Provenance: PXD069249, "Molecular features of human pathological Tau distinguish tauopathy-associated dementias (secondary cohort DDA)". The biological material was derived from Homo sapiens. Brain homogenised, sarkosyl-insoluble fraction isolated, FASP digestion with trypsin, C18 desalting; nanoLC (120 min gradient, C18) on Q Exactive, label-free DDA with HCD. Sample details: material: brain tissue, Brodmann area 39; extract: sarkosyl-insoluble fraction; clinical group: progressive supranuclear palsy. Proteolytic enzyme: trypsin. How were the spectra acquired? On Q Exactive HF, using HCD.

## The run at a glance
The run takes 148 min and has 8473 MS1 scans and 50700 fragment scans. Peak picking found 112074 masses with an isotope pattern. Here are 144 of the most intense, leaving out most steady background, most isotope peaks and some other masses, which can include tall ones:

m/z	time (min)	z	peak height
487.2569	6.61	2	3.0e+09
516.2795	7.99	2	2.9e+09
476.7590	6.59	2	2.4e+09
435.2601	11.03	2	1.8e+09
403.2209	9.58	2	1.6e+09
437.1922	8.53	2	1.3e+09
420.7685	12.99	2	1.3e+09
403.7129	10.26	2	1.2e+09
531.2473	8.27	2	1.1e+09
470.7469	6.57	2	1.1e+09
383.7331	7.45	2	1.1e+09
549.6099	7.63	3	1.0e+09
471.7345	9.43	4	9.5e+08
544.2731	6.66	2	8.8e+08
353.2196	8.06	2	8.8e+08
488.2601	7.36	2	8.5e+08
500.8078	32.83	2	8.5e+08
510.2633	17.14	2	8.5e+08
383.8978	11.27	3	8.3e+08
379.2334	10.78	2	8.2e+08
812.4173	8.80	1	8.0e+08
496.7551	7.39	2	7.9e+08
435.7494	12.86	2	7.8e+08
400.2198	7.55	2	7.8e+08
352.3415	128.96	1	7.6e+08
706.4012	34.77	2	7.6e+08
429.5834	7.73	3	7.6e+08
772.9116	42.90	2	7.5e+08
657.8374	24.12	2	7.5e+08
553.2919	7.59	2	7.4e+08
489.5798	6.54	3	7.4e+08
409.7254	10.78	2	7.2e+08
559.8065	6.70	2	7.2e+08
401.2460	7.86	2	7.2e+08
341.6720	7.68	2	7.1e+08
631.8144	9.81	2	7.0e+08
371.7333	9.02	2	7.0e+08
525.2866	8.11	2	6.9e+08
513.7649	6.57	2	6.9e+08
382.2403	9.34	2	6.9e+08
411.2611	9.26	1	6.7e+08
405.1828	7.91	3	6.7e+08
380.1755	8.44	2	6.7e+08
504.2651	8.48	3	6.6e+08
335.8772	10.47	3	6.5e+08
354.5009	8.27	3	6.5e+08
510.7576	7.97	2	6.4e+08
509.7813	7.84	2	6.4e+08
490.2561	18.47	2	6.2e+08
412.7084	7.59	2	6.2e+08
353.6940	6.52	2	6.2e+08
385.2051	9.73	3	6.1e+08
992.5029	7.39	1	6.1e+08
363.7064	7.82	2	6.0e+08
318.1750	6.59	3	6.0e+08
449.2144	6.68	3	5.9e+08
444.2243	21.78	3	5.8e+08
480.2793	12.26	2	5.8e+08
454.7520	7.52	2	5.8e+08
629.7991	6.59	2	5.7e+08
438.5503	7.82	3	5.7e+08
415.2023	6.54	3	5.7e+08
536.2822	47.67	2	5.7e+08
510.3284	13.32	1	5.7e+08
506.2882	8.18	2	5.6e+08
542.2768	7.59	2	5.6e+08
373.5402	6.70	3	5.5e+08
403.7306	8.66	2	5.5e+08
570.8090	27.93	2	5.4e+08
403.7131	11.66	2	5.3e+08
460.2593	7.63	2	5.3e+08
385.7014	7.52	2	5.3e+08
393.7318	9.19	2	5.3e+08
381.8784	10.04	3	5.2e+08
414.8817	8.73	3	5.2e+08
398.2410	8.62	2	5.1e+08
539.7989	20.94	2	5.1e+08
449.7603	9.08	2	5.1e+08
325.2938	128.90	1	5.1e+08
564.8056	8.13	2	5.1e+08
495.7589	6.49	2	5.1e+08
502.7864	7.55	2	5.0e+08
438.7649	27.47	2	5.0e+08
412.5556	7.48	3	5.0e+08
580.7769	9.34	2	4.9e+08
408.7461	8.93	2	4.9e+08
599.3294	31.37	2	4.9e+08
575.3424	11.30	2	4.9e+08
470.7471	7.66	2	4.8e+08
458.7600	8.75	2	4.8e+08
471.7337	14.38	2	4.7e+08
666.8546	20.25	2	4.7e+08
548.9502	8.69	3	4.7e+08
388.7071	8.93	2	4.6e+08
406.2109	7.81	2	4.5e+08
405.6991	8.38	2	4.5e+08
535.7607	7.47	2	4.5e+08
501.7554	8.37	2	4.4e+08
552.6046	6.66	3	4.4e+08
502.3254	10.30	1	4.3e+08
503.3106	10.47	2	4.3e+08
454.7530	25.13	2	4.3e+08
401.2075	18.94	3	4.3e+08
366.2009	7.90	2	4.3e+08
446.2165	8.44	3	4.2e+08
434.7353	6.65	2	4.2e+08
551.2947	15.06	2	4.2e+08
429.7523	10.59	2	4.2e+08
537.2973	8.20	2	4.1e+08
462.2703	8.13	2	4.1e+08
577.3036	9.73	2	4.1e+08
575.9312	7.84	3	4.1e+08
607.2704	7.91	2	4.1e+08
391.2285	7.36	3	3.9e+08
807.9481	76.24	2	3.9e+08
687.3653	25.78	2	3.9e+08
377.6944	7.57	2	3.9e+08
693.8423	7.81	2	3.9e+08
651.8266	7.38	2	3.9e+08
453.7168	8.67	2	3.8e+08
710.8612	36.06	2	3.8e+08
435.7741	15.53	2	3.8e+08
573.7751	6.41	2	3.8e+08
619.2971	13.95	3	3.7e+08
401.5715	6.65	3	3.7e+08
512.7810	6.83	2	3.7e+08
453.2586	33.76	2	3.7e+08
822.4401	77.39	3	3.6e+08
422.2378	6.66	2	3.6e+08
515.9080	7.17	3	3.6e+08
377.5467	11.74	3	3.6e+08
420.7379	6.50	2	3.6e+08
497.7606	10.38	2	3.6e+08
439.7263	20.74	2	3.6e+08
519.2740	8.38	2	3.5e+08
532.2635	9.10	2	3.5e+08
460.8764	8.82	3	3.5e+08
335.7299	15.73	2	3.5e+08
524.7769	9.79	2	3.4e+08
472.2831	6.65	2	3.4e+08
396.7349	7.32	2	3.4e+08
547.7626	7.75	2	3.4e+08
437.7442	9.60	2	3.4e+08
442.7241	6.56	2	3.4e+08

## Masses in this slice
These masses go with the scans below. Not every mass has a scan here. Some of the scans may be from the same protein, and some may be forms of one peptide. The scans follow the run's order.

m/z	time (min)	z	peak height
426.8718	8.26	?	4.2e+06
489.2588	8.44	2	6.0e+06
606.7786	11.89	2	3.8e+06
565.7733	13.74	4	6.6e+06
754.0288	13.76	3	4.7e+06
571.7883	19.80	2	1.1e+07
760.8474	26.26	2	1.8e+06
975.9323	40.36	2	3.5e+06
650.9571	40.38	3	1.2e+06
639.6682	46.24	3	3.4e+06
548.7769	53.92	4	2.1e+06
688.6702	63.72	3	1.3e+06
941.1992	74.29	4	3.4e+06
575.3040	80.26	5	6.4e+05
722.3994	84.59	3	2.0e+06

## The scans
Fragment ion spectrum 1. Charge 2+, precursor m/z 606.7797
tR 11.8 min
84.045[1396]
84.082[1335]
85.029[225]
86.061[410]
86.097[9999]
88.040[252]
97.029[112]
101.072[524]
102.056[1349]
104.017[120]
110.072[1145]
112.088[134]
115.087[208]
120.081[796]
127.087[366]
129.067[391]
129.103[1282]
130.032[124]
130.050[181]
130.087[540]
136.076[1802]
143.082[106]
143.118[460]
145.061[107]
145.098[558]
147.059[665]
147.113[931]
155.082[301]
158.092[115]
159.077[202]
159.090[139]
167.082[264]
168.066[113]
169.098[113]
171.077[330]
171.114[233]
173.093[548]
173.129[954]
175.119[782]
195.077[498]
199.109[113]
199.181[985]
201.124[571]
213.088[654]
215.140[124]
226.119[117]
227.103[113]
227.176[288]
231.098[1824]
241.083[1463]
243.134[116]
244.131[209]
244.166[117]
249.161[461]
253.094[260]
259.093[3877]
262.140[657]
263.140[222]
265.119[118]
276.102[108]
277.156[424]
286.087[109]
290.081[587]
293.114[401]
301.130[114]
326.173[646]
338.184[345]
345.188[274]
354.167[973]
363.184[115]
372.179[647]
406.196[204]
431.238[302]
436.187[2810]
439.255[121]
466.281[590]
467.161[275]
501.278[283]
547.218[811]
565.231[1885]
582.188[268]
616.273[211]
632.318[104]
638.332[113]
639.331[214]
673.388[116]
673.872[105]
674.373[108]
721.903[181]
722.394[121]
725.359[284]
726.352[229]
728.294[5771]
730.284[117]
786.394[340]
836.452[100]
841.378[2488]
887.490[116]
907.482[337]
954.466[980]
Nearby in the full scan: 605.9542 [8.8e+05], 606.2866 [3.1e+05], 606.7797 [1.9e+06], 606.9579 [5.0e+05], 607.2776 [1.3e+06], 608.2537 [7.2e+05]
Best match: EEIIYEC[Propionamide]DK (prob. 90%)
From: C4b-binding protein alpha chain (C4BPA, P04003)
Assigned peaks: y1 = 147.113, y2 = 262.140, y3 = 436.187, y4 = 565.231, y5 = 728.294, y6 = 841.378, y7 = 954.466, b2 = 259.093, b3 = 372.179, y1-18 = 129.103, y1-17 = 130.087, y2-18 = 244.131, y4-18 = 547.218, b2-18 = 241.083, b3-18 = 354.167, a1 = 102.056, a2 = 231.098, internal II-28 = 199.181, internal EI-28 = 215.140, internal II = 227.176, internal EI = 243.134, internal IY-28 = 249.161, internal YE-28 = 265.119, internal IY = 277.156, internal C[Propionamide]D = 290.081, internal YE = 293.114, internal IYE = 406.196, internal YEC[Propionamide] = 467.161, internal YEC[Propionamide]D = 582.188, E-18 immonium = 84.045, K-17 immonium = 84.082, L/I immonium = 86.097, D immonium = 88.040, Y immonium = 136.076
Probable second peptide in the scan: SLYHDISGDTSGDYRK (3+), giving b2 = 201.124, y3 = 466.281, b5 = 616.273, y5 = 638.332, y6 = 725.359

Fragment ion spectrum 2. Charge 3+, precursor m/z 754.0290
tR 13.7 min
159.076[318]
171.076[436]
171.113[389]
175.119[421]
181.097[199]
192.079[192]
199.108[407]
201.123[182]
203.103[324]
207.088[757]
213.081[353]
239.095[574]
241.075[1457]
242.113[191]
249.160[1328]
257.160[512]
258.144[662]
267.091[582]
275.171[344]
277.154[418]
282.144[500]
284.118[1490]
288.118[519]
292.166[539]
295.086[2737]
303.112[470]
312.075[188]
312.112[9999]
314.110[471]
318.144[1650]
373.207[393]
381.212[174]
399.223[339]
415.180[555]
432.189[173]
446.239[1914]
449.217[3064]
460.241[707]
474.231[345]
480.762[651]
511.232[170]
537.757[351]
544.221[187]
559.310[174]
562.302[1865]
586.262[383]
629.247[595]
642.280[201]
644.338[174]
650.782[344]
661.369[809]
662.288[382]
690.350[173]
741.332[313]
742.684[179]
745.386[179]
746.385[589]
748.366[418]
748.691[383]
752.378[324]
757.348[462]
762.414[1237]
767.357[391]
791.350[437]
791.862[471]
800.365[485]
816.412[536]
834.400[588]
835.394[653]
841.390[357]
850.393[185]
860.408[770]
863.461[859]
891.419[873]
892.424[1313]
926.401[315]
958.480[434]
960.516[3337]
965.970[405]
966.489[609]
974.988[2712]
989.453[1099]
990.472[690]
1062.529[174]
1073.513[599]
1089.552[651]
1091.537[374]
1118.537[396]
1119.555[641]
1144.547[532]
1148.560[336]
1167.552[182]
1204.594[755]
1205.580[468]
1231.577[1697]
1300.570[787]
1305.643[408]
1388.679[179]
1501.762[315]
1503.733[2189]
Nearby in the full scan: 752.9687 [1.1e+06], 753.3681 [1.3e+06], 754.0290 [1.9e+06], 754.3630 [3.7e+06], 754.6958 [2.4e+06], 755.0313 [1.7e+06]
Best match: C[Propionamide]HPGYKPTTDEPTTVIC[Propionamide]QK (prob. 99%)
From: C4b-binding protein alpha chain (C4BPA, P04003)
Assigned peaks: y2 = 275.171, y3 = 449.217, y4 = 562.302, y5 = 661.369, y6 = 762.414, y7 = 863.461, y8 = 960.516, y8(2+) = 480.762, y9 = 1089.552, y10 = 1204.594, y11 = 1305.643, y13 = 1503.733, y13(2+) = 752.378, y14(2+) = 816.412, y17(2+) = 974.988, b2 = 312.112, b5 = 629.247, b6 = 757.348, b10(2+) = 586.262, b11 = 1300.570, b11(2+) = 650.782, b14(2+) = 800.365, y2-18 = 257.160, y2-17 = 258.144, y3-17 = 432.189, y5-17 = 644.338, y6-17 = 745.386, y12-18 = 1388.679, y17-18(2+) = 965.970, y17-17(2+) = 966.489, b11-17(2+) = 642.280, b13-17(2+) = 741.332, b14-18(2+) = 791.350, b15-17(2+) = 841.390, a2 = 284.118, internal PT-28 = 171.113, internal PT-18 = 181.097, internal PT = 199.108, internal TV = 201.123, internal TT = 203.103, internal YK = 292.166, internal C[Propionamide]Q = 303.112, internal PGY = 318.144, internal PTTV = 399.223, internal PTTD = 415.180, internal PGYK = 446.239, internal PTTDE = 544.221

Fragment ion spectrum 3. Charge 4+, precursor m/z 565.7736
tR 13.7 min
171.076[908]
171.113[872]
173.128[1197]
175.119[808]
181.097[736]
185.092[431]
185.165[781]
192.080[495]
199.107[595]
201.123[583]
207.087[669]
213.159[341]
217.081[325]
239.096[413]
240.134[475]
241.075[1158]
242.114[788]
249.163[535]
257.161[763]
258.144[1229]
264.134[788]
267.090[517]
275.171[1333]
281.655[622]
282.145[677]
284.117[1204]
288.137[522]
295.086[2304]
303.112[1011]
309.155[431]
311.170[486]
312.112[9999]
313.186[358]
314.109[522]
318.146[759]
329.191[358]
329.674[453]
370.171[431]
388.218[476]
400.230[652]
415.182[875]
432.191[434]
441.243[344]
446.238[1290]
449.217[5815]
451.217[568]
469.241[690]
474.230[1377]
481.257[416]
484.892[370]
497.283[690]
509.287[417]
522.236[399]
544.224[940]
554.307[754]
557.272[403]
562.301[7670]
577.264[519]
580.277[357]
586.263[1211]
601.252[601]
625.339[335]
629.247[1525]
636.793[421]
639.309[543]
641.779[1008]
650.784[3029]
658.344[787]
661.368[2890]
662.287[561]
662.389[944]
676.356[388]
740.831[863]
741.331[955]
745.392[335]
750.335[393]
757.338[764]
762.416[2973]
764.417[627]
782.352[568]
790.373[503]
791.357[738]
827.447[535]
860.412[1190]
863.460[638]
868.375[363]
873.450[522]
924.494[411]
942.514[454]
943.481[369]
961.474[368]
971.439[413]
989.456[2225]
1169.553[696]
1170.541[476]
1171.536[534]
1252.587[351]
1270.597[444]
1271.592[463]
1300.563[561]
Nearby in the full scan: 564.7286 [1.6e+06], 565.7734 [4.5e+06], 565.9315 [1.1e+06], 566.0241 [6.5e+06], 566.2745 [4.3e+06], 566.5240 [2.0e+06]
The same neutral mass as scan 2, in a different charge state and at about the same time. Recurring here: scan 2's b11, b11(2+), y2, y3, y4, y5, y6 and y7.
Best match: C[Propionamide]HPGYKPTTDEPTTVIC[Propionamide]QK (prob. 99%)
From: C4b-binding protein alpha chain (C4BPA, P04003)
Assigned peaks: y2 = 275.171, y3 = 449.217, y4 = 562.301, y4(2+) = 281.655, y5 = 661.368, y6 = 762.416, y7 = 863.460, b2 = 312.112, b5 = 629.247, b6 = 757.338, b10(2+) = 586.263, b11 = 1300.563, b11(2+) = 650.784, y2-18 = 257.161, y2-17 = 258.144, y3-17 = 432.191, y6-17 = 745.392, y8-18 = 942.514, y8-17 = 943.481, b6-18(2+) = 370.171, b10-18(2+) = 577.264, b11-18(2+) = 641.779, b13-18(2+) = 740.831, b14-18(2+) = 791.357, a2 = 284.117, a5 = 601.252, internal PT-28 = 171.113, internal TV-28 = 173.128, internal PT-18 = 181.097, internal VI-28 = 185.165, internal PT = 199.107, internal TV = 201.123, internal VI = 213.159, internal TD = 217.081, internal IC[Propionamide] = 288.137, internal C[Propionamide]Q = 303.112, internal PGY = 318.146, internal PTTD = 415.182, internal PGYK = 446.238, internal PTTDE = 544.224, b13-18(2+) 13C = 741.331

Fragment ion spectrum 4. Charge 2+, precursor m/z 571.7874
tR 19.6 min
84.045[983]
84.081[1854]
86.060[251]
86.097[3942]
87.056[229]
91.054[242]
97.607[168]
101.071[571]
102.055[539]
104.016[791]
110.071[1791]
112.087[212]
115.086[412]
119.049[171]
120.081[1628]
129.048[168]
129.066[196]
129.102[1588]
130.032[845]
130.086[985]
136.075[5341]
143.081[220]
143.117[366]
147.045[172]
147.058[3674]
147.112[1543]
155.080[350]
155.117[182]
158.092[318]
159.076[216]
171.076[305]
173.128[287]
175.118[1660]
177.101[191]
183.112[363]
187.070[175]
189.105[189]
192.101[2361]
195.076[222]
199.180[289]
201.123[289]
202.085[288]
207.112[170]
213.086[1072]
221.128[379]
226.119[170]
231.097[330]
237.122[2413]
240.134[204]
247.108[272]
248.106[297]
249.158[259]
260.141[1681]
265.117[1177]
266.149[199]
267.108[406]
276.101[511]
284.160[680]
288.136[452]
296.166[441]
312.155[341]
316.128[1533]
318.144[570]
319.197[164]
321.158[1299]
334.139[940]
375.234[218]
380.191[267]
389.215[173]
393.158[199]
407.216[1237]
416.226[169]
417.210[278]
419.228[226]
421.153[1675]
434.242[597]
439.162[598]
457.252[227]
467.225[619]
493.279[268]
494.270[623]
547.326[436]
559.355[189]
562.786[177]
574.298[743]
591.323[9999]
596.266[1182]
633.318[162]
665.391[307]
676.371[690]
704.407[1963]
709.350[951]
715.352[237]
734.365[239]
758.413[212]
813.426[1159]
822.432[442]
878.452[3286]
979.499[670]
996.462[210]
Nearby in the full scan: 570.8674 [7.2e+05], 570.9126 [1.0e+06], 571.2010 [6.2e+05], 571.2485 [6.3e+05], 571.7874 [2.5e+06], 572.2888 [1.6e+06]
Best match: YTC[Propionamide]LPGYVR (prob. 99%)
From: C4b-binding protein alpha chain (C4BPA, P04003)
Assigned peaks: y1 = 175.118, y4 = 494.270, y5 = 591.323, y5(2+) = 296.166, y6 = 704.407, y7 = 878.452, y8 = 979.499, b2 = 265.117, b3 = 439.162, y1-17 = 158.092, y5-17 = 574.298, b2-18 = 247.108, b3-18 = 421.153, a2 = 237.122, internal PG = 155.080, internal TC[Propionamide]-28 = 248.106, internal C[Propionamide]L-28 = 260.141, internal TC[Propionamide] = 276.101, internal C[Propionamide]L = 288.136, internal PGY = 318.144, internal PGYV = 417.210, L/I immonium = 86.097, R-17 immonium = 112.087, Y immonium = 136.075

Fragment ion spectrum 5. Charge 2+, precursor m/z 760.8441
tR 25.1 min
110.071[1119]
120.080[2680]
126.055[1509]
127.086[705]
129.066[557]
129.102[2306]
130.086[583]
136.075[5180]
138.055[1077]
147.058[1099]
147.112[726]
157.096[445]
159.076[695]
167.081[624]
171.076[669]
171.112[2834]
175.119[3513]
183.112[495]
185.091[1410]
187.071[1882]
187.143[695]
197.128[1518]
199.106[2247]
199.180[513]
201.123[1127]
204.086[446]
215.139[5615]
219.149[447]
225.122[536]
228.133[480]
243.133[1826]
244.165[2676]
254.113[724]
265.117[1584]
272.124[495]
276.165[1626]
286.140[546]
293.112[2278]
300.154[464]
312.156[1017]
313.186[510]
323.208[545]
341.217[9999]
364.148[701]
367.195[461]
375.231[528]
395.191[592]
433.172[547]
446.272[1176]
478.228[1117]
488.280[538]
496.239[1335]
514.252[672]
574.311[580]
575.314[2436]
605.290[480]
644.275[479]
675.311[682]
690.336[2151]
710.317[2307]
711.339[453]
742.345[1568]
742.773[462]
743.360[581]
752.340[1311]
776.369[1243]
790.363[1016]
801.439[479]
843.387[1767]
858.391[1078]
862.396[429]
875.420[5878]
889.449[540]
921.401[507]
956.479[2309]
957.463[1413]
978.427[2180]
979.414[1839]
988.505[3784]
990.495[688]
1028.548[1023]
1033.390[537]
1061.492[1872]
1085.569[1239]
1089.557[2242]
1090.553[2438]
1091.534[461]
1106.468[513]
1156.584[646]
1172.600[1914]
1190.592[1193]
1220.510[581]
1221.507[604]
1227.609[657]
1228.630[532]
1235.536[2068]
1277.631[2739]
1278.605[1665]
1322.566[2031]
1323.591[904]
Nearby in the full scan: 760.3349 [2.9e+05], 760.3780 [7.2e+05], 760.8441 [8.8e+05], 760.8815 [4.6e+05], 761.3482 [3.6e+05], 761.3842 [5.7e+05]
Best match: TPSC[Propionamide]GDIC[Propionamide]NFPPK (prob. 99%)
From: C4b-binding protein alpha chain (C4BPA, P04003)
Assigned peaks: y1 = 147.112, y2 = 244.165, y3 = 341.217, y4 = 488.280, y6 = 776.369, y7 = 889.449, y9 = 1061.492, y10 = 1235.536, y11 = 1322.566, y12(2+) = 710.317, b2 = 199.106, b3 = 286.140, b9 = 1033.390, y1-18 = 129.102, y1-17 = 130.086, a2 = 171.112, precursor-17(2+) = 752.340, F immonium = 120.080

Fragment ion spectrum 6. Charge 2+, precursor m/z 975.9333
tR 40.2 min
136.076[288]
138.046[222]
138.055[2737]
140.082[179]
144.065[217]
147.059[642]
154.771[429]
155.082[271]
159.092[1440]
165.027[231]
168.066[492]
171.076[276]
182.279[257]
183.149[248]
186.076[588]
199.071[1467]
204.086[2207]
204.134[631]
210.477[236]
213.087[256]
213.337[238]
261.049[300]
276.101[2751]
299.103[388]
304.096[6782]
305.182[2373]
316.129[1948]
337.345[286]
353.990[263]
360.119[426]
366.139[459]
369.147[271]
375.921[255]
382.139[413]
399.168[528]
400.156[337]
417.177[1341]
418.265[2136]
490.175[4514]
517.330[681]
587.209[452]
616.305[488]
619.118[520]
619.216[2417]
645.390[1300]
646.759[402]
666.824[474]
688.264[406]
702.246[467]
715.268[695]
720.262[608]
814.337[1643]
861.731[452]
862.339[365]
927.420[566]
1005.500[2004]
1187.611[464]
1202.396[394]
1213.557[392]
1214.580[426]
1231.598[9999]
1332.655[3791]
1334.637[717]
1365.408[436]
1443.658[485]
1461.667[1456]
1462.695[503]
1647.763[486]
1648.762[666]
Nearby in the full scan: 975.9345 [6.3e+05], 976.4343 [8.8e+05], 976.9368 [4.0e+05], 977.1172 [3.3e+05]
Best match: C[Propionamide]EWETPEGC[Propionamide]EQVLTGK (prob. 99%)
From: C4b-binding protein alpha chain (C4BPA, P04003)
Assigned peaks: y2 = 204.134, y3 = 305.182, y4 = 418.265, y5 = 517.330, y6 = 645.390, y9 = 1005.500, y11 = 1231.598, y11(2+) = 616.305, y12 = 1332.655, y12(2+) = 666.824, y13 = 1461.667, y14 = 1647.763, b2 = 304.096, b3 = 490.175, b4 = 619.216, b5 = 720.262, y11-17 = 1214.580, y13-18 = 1443.658, b5-18 = 702.246, a1 = 147.059, a2 = 276.101, internal EW = 316.129, internal WET-18 = 399.168, internal WET = 417.177, internal PEGC[Propionamide]E = 587.209, internal PEGC[Propionamide]EQ = 715.268, W immonium = 159.092, y14 13C = 1648.762

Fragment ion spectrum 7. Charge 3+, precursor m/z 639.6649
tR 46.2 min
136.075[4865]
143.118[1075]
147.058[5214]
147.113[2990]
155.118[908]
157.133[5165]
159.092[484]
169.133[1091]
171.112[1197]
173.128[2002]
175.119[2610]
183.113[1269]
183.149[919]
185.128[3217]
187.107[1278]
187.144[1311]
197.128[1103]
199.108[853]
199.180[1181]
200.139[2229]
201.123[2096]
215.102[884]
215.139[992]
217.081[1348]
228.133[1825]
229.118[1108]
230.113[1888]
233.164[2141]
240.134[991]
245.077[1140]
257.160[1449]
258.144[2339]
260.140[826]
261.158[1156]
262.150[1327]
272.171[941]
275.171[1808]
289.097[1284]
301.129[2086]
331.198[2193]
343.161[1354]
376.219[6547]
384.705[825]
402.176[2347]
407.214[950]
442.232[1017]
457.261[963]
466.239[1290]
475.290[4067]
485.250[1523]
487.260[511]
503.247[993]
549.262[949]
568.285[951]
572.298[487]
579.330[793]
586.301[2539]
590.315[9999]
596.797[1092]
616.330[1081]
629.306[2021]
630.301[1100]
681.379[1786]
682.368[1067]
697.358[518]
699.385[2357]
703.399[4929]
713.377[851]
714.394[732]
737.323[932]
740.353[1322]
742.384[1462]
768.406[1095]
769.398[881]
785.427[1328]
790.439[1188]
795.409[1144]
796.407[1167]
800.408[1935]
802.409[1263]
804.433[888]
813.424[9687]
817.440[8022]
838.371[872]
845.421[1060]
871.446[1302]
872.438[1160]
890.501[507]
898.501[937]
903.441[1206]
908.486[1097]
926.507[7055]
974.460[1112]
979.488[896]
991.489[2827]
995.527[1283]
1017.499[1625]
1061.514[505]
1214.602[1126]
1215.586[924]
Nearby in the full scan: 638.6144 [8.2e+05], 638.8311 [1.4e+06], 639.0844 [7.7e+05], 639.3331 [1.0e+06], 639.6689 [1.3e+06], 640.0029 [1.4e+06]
Best match: AIYHTLNLC[Propionamide]NIDVTQK (prob. 90%)
From: V-type proton ATPase 116 kDa subunit a 1 (ATP6V0A1, Q93050)
Assigned peaks: y1 = 147.113, y2 = 275.171, y3 = 376.219, y4 = 475.290, y5 = 590.315, y6 = 703.399, y7 = 817.440, y8 = 991.489, b2 = 185.128, b4 = 485.250, b5 = 586.301, b6 = 699.385, b7 = 813.424, b7(2+) = 407.214, b8 = 926.507, b10 = 1214.602, y2-18 = 257.160, y2-17 = 258.144, y5-18 = 572.298, y7-17 = 800.408, y8-17 = 974.460, b5-18 = 568.285, b7-18 = 795.409, b7-17 = 796.407, a2 = 157.133, a7 = 785.427, internal VT-28 = 173.128, internal VT-18 = 183.113, internal DV-28 = 187.107, internal TL-28 = 187.144, internal TL-18 = 197.128, internal LN-28 = 200.139, internal VT = 201.123, internal DV = 215.102, internal TL = 215.139, internal LN = 228.133, internal ID = 229.118, internal TQ = 230.113, internal C[Propionamide]N = 289.097, internal YH = 301.129, internal NID = 343.161, internal YHT = 402.176, internal NIDV = 442.232, internal HTLN = 466.239, Y immonium = 136.075
Probable second peptide in the scan: IFNTWLGDPSK (2+), giving b2 = 261.158, y3 = 331.198, y5 = 503.247, y6 = 616.330, y7 = 802.409, y9 = 1017.499

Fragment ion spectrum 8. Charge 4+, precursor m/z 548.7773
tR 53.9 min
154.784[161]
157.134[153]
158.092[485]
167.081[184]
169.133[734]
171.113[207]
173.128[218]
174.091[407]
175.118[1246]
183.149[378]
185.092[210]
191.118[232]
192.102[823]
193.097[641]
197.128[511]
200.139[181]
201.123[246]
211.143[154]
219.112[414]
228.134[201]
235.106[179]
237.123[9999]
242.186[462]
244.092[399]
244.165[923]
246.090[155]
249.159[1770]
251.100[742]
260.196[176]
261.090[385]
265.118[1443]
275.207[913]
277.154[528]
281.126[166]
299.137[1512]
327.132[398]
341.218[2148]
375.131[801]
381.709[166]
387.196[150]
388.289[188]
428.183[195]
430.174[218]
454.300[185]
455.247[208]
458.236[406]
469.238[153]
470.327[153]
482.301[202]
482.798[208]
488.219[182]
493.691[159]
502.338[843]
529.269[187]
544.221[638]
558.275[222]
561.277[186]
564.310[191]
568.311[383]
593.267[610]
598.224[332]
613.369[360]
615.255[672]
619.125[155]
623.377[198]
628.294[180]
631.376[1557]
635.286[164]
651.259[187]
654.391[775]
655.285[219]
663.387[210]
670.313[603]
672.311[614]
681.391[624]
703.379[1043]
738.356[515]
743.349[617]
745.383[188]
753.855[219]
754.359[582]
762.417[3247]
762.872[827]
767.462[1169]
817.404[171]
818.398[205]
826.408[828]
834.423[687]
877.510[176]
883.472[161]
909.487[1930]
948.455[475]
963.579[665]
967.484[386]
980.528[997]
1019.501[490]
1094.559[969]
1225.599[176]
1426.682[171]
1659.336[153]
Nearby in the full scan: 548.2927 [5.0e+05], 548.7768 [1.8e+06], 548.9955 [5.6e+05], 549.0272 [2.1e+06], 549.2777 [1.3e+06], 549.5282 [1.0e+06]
Best match: TYYLKPSNMNAFMENLKK (prob. 99%)
From: Protein NipSnap homolog 3B (NIPSNAP3B, Q9BS92)
Assigned peaks: y2 = 275.207, y3 = 388.289, y4 = 502.338, y5 = 631.376, y6 = 762.417, y6(2+) = 381.709, y7 = 909.487, y7(2+) = 455.247, y8 = 980.528, y9 = 1094.559, y10 = 1225.599, y12 = 1426.682, y14(2+) = 826.408, b2 = 265.118, b3 = 428.183, b8 = 967.484, y5-18 = 613.369, y6-17 = 745.383, y13-17(2+) = 753.855, y14-18(2+) = 817.404, a2 = 237.123, internal PS-18 = 167.081, internal PS = 185.092, internal AF-28 = 191.118, internal NL-28 = 200.139, internal AF = 219.112, internal NL = 228.134, internal LK = 242.186, internal EN = 244.092, internal NM = 246.090, internal YL-28 = 249.159, internal ME = 261.090, internal YL = 277.154, internal PSN-18 = 281.126, internal PSN = 299.137, internal YY = 327.132, internal MEN = 375.131, internal PSNM = 430.174, internal MENL = 488.219, internal PSNMN = 544.221, internal YYLK = 568.311, internal PSNMNA = 615.255

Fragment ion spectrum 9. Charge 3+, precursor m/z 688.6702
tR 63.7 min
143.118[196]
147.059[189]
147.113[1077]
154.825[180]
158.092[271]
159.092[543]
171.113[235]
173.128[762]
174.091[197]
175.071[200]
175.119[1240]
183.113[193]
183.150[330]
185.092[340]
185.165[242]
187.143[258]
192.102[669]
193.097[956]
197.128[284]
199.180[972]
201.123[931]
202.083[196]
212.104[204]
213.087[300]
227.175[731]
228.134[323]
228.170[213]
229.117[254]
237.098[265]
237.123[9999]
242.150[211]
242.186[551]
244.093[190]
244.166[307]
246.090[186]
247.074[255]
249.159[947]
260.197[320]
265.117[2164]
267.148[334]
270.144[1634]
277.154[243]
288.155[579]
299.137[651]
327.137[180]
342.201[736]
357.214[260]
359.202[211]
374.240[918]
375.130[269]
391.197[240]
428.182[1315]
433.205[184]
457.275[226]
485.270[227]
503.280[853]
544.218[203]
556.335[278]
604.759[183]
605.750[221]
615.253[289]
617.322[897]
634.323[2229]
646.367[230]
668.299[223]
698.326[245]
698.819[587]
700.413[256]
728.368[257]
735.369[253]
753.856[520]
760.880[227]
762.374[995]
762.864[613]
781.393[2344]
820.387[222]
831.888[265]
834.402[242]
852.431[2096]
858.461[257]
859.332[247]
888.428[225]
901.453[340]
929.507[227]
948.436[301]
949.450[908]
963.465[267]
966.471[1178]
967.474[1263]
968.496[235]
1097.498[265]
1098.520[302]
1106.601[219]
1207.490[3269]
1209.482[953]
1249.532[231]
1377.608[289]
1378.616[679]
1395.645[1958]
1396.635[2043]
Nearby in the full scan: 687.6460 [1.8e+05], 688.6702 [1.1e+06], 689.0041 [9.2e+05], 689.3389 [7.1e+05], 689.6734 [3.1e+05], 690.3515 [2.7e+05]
Compared with scan 8, the neutral mass is about 128.09 Da lighter. The peaks in common include scan 8's b2, b3 and b8. Shifted by that mass: scan 8's y2 to 147.113 (y1 here), y3 to 260.197 (y2 here), y4 to 374.240 (y3 here), y5 to 503.280 (y4 here), y6 to 634.323 (y5 here).
Best match: TYYLKPSNMNAFMENLK (prob. 99%)
From: Protein NipSnap homolog 3B (NIPSNAP3B, Q9BS92)
Assigned peaks: y1 = 147.113, y2 = 260.197, y3 = 374.240, y4 = 503.280, y5 = 634.323, y6 = 781.393, y6(2+) = 391.197, y7 = 852.431, y8 = 966.471, y9 = 1097.498, y12 = 1395.645, y12(2+) = 698.326, y13(2+) = 762.374, b2 = 265.117, b3 = 428.182, b8 = 967.474, b9 = 1098.520, y2-18 = 242.186, y3-17 = 357.214, y4-18 = 485.270, y7-18 = 834.402, y8-17 = 949.450, y12-18 = 1377.608, y12-17 = 1378.616, y13-17(2+) = 753.856, a2 = 237.123, internal PS = 185.092, internal SN = 202.083, internal NL = 228.134, internal EN = 244.093, internal NM = 246.090, internal YL-28 = 249.159, internal YL = 277.154, internal PSN = 299.137, internal PSNMN = 544.218, internal PSNMNA = 615.253

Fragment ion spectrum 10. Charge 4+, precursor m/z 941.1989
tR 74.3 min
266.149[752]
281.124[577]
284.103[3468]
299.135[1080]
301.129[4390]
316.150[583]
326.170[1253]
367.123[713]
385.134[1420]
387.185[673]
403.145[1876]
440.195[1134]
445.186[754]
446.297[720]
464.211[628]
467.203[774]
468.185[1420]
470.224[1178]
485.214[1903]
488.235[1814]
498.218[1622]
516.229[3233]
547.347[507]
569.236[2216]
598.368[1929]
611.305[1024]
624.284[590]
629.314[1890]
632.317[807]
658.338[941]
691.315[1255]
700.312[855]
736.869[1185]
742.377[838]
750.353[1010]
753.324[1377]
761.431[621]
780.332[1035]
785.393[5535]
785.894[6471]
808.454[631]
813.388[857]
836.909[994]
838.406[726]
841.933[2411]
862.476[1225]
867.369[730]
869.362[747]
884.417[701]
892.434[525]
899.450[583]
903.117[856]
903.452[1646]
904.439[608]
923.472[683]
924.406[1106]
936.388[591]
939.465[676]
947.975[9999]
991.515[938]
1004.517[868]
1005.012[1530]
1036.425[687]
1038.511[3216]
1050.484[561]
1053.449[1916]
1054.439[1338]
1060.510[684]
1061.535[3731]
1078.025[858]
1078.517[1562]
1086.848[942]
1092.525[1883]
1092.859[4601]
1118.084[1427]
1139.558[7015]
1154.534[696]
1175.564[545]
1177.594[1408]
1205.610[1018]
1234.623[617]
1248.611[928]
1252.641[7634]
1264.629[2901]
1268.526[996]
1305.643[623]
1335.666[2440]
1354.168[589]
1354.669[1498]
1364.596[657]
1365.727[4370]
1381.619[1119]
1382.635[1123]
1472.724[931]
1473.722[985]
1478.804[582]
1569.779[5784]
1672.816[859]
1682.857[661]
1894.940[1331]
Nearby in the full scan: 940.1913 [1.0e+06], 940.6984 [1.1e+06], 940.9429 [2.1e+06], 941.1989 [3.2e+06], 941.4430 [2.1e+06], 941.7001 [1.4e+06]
Best match: WNPSPPAC[Propionamide]EPNSC[Propionamide]INLPDIPHASWETYPRPTK isolated at M+2 (prob. 98%)
From: C4b-binding protein alpha chain (C4BPA, P04003)
Assigned peaks: y5 = 598.368, y6 = 761.431, y7 = 862.476, y8 = 991.515, y9 = 1177.594, y10 = 1264.629, y11 = 1335.666, y12 = 1472.724, y12(2+) = 736.869, y13 = 1569.779, y13(2+) = 785.393, y14 = 1682.857, y14(2+) = 841.933, y15(2+) = 899.450, y16 = 1894.940, y16(2+) = 947.975, y16(3+) = 632.317, y17(2+) = 1004.517, y18(2+) = 1061.535, y19(2+) = 1118.084, y21(2+) = 1248.611, y22(2+) = 1305.643, y23(2+) = 1354.168, y23(3+) = 903.117, y28(3+) = 1092.525, b2 = 301.129, b4 = 485.214, b7 = 750.353, b8 = 924.406, b9 = 1053.449, y16-17(2+) = 939.465, b2-17 = 284.103, b4-18 = 467.203, b4-17 = 468.185, b9-17 = 1036.425, internal PPA = 266.149, internal NPS-18 = 281.124, internal NPS = 299.135, internal LPD = 326.170, internal PPAC[Propionamide] = 440.195, internal PPAC[Propionamide]E = 569.236, internal PSPPAC[Propionamide] = 624.284, internal PNSC[Propionamide]IN = 700.312, y13(2+) 13C = 785.894, y23(3+) 13C = 903.452, y17(2+) 13C = 1005.012, y28(3+) 13C = 1092.859, y23(2+) 13C = 1354.669, y12 13C = 1473.722

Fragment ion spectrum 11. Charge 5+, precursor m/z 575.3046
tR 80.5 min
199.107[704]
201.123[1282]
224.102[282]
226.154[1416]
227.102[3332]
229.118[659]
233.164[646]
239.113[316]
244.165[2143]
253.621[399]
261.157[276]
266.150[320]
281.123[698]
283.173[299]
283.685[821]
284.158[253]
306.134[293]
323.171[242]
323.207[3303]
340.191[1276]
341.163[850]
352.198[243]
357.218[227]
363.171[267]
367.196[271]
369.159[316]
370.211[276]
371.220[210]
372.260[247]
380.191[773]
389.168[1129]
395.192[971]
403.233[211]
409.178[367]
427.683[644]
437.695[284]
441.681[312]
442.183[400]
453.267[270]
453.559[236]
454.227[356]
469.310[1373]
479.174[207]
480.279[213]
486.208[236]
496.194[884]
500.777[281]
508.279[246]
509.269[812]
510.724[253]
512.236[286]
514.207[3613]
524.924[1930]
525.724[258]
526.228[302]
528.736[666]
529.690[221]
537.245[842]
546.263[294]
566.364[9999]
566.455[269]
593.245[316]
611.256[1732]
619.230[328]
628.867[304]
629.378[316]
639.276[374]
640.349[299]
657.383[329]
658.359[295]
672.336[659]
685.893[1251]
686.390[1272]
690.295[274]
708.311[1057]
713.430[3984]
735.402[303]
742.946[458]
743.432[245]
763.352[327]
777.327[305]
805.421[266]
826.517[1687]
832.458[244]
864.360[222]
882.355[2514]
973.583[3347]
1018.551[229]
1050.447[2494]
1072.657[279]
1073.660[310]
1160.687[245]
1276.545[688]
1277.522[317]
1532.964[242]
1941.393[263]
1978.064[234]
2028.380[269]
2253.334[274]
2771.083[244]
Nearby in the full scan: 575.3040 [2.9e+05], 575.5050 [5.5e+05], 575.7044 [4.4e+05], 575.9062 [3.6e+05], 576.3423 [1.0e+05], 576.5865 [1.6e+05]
Best match: THTC[Propionamide]PPC[Propionamide]PAPELLGGPSVFLFPPKPK (prob. 99%)
From: Immunoglobulin gamma-1 heavy chain (P0DOX5) (or a close relative)
Assigned peaks: y2 = 244.165, y3 = 372.260, y4 = 469.310, y5 = 566.364, y5(2+) = 283.685, y6 = 713.430, y6(2+) = 357.218, y7 = 826.517, y8 = 973.583, y9 = 1072.657, y11(2+) = 628.867, y12(2+) = 657.383, y13(2+) = 685.893, b2 = 239.113, b4 = 514.207, b5 = 611.256, b5(2+) = 306.134, b6 = 708.311, b7 = 882.355, b7(2+) = 441.681, b9 = 1050.447, b9(2+) = 525.724, b11 = 1276.545, y2-18 = 226.154, b4-18 = 496.194, b5-18 = 593.245, b6-18 = 690.295, a4 = 486.208, internal PE-28 = 199.107, internal PE = 227.102, internal FL-28 = 233.164, internal FL = 261.157, internal PAP = 266.150, internal PSV = 284.158, internal PPK = 323.207, internal C[Propionamide]PP = 369.159, internal PAPE = 395.192, internal PELL = 453.267, internal PPC[Propionamide]PA = 537.245, b9(2+) 13C = 526.228, y13(2+) 13C = 686.390, y9 13C = 1073.660

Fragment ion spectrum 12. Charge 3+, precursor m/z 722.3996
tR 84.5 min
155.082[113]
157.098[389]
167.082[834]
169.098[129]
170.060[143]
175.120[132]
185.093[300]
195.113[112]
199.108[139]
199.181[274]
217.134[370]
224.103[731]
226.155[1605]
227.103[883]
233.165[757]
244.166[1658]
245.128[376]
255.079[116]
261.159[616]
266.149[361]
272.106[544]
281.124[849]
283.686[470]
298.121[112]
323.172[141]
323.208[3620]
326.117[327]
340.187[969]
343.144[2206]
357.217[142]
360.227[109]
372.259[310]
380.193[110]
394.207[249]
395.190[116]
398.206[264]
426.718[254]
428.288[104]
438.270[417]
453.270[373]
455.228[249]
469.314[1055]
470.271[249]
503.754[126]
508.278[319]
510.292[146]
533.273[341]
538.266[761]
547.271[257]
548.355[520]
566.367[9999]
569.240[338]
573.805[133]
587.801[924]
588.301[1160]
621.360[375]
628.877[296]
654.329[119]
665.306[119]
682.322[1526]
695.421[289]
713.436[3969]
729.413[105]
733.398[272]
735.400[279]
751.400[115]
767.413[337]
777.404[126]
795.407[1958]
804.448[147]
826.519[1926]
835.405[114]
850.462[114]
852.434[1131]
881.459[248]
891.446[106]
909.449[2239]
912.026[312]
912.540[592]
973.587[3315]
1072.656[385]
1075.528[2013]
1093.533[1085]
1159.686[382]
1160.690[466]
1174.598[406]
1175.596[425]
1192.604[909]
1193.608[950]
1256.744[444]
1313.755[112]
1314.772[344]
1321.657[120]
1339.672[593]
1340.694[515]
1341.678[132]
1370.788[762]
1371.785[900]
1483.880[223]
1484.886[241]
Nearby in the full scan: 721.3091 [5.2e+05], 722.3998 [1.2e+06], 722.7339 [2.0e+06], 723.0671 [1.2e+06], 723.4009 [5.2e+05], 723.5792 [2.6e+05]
Compared with scan 11, the neutral mass is about 707.31 Da lighter. Shared peaks include that scan's y5, y5(2+), y6, y6(2+), y7, y8, y9 and y11(2+). Shifted by that mass: scan 11's b9 to 343.144 (b3 here), b11 to 569.240 (b5 here).
Best match: C[Propionamide]PAPELLGGPSVFLFPPKPK (prob. 95%)
From: Immunoglobulin gamma-1 heavy chain (P0DOX5) (or a close relative)
Assigned peaks: y2 = 244.166, y3 = 372.259, y4 = 469.314, y5 = 566.367, y5(2+) = 283.686, y6 = 713.436, y6(2+) = 357.217, y7 = 826.519, y8 = 973.587, y9 = 1072.656, y10 = 1159.686, y11 = 1256.744, y11(2+) = 628.877, y12 = 1313.755, y13 = 1370.788, y14 = 1483.880, y17(2+) = 912.026, b2 = 272.106, b3 = 343.144, b5 = 569.240, b6 = 682.322, b7 = 795.407, b8 = 852.434, b9 = 909.449, b11 = 1093.533, b12 = 1192.604, b13 = 1339.672, y2-18 = 226.155, b7-18 = 777.404, b9-18 = 891.446, b11-18 = 1075.528, b12-18 = 1174.598, b13-18 = 1321.657, a6 = 654.329, a7 = 767.413, a9 = 881.459, internal GP = 155.082, internal PS-28 = 157.098, internal PS-18 = 167.082, internal PA = 169.098, internal PS = 185.093, internal PP = 195.113, internal PE-28 = 199.108, internal FP-28 = 217.134, internal PE = 227.103, internal FL-28 = 233.165, internal FP = 245.128, internal FL = 261.159, internal PAP = 266.149, internal PPK = 323.208, internal PEL = 340.187, internal VFL = 360.227, internal PAPE = 395.190, internal PELL = 453.270, internal PAPEL = 508.278, internal PELLG = 510.292, internal PAPELL = 621.360, y10 13C = 1160.690, b12-18 13C = 1175.596, b12 13C = 1193.608, y13 13C = 1371.785, y14 13C = 1484.886

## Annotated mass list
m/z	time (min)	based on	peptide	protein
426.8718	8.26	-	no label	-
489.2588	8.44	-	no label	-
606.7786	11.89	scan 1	EEIIYEC[Propionamide]DK	C4BPA
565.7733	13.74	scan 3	C[Propionamide]HPGYKPTTDEPTTVIC[Propionamide]QK	C4BPA
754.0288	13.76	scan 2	C[Propionamide]HPGYKPTTDEPTTVIC[Propionamide]QK	C4BPA
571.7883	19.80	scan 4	YTC[Propionamide]LPGYVR	C4BPA
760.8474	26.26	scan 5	TPSC[Propionamide]GDIC[Propionamide]NFPPK	C4BPA
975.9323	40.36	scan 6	C[Propionamide]EWETPEGC[Propionamide]EQVLTGK	C4BPA
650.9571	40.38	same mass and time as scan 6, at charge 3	C[Propionamide]EWETPEGC[Propionamide]EQVLTGK	C4BPA
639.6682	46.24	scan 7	AIYHTLNLC[Propionamide]NIDVTQK	ATP6V0A1
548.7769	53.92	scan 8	TYYLKPSNMNAFMENLKK	NIPSNAP3B
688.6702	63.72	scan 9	TYYLKPSNMNAFMENLK	NIPSNAP3B
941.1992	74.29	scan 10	WNPSPPAC[Propionamide]EPNSC[Propionamide]INLPDIPHASWETYPRPTK isolated at M+2	C4BPA
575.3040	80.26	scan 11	THTC[Propionamide]PPC[Propionamide]PAPELLGGPSVFLFPPKPK	Immunoglobulin gamma-1 heavy chain (P0DOX5) (or a close relative)
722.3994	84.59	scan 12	C[Propionamide]PAPELLGGPSVFLFPPKPK	Immunoglobulin gamma-1 heavy chain (P0DOX5) (or a close relative)

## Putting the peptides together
- Scans 1, 2, 3, 4, 5, 6 and 10: 6 peptides of C4b-binding protein alpha chain (C4BPA, P04003). These scans cover residues 79-87, 287-318, 332-350, 419-431, 448-456 and 538-553 of its 597 residues.
- Scans 8 and 9: 2 peptides of Protein NipSnap homolog 3B (NIPSNAP3B, Q9BS92). These scans cover residues 41-58 of its 247 residues.
- Scans 11 and 12: 2 peptides of Immunoglobulin gamma-1 heavy chain (P0DOX5). These scans cover residues 225-250 of its 449 residues. Each could also come from a close relative.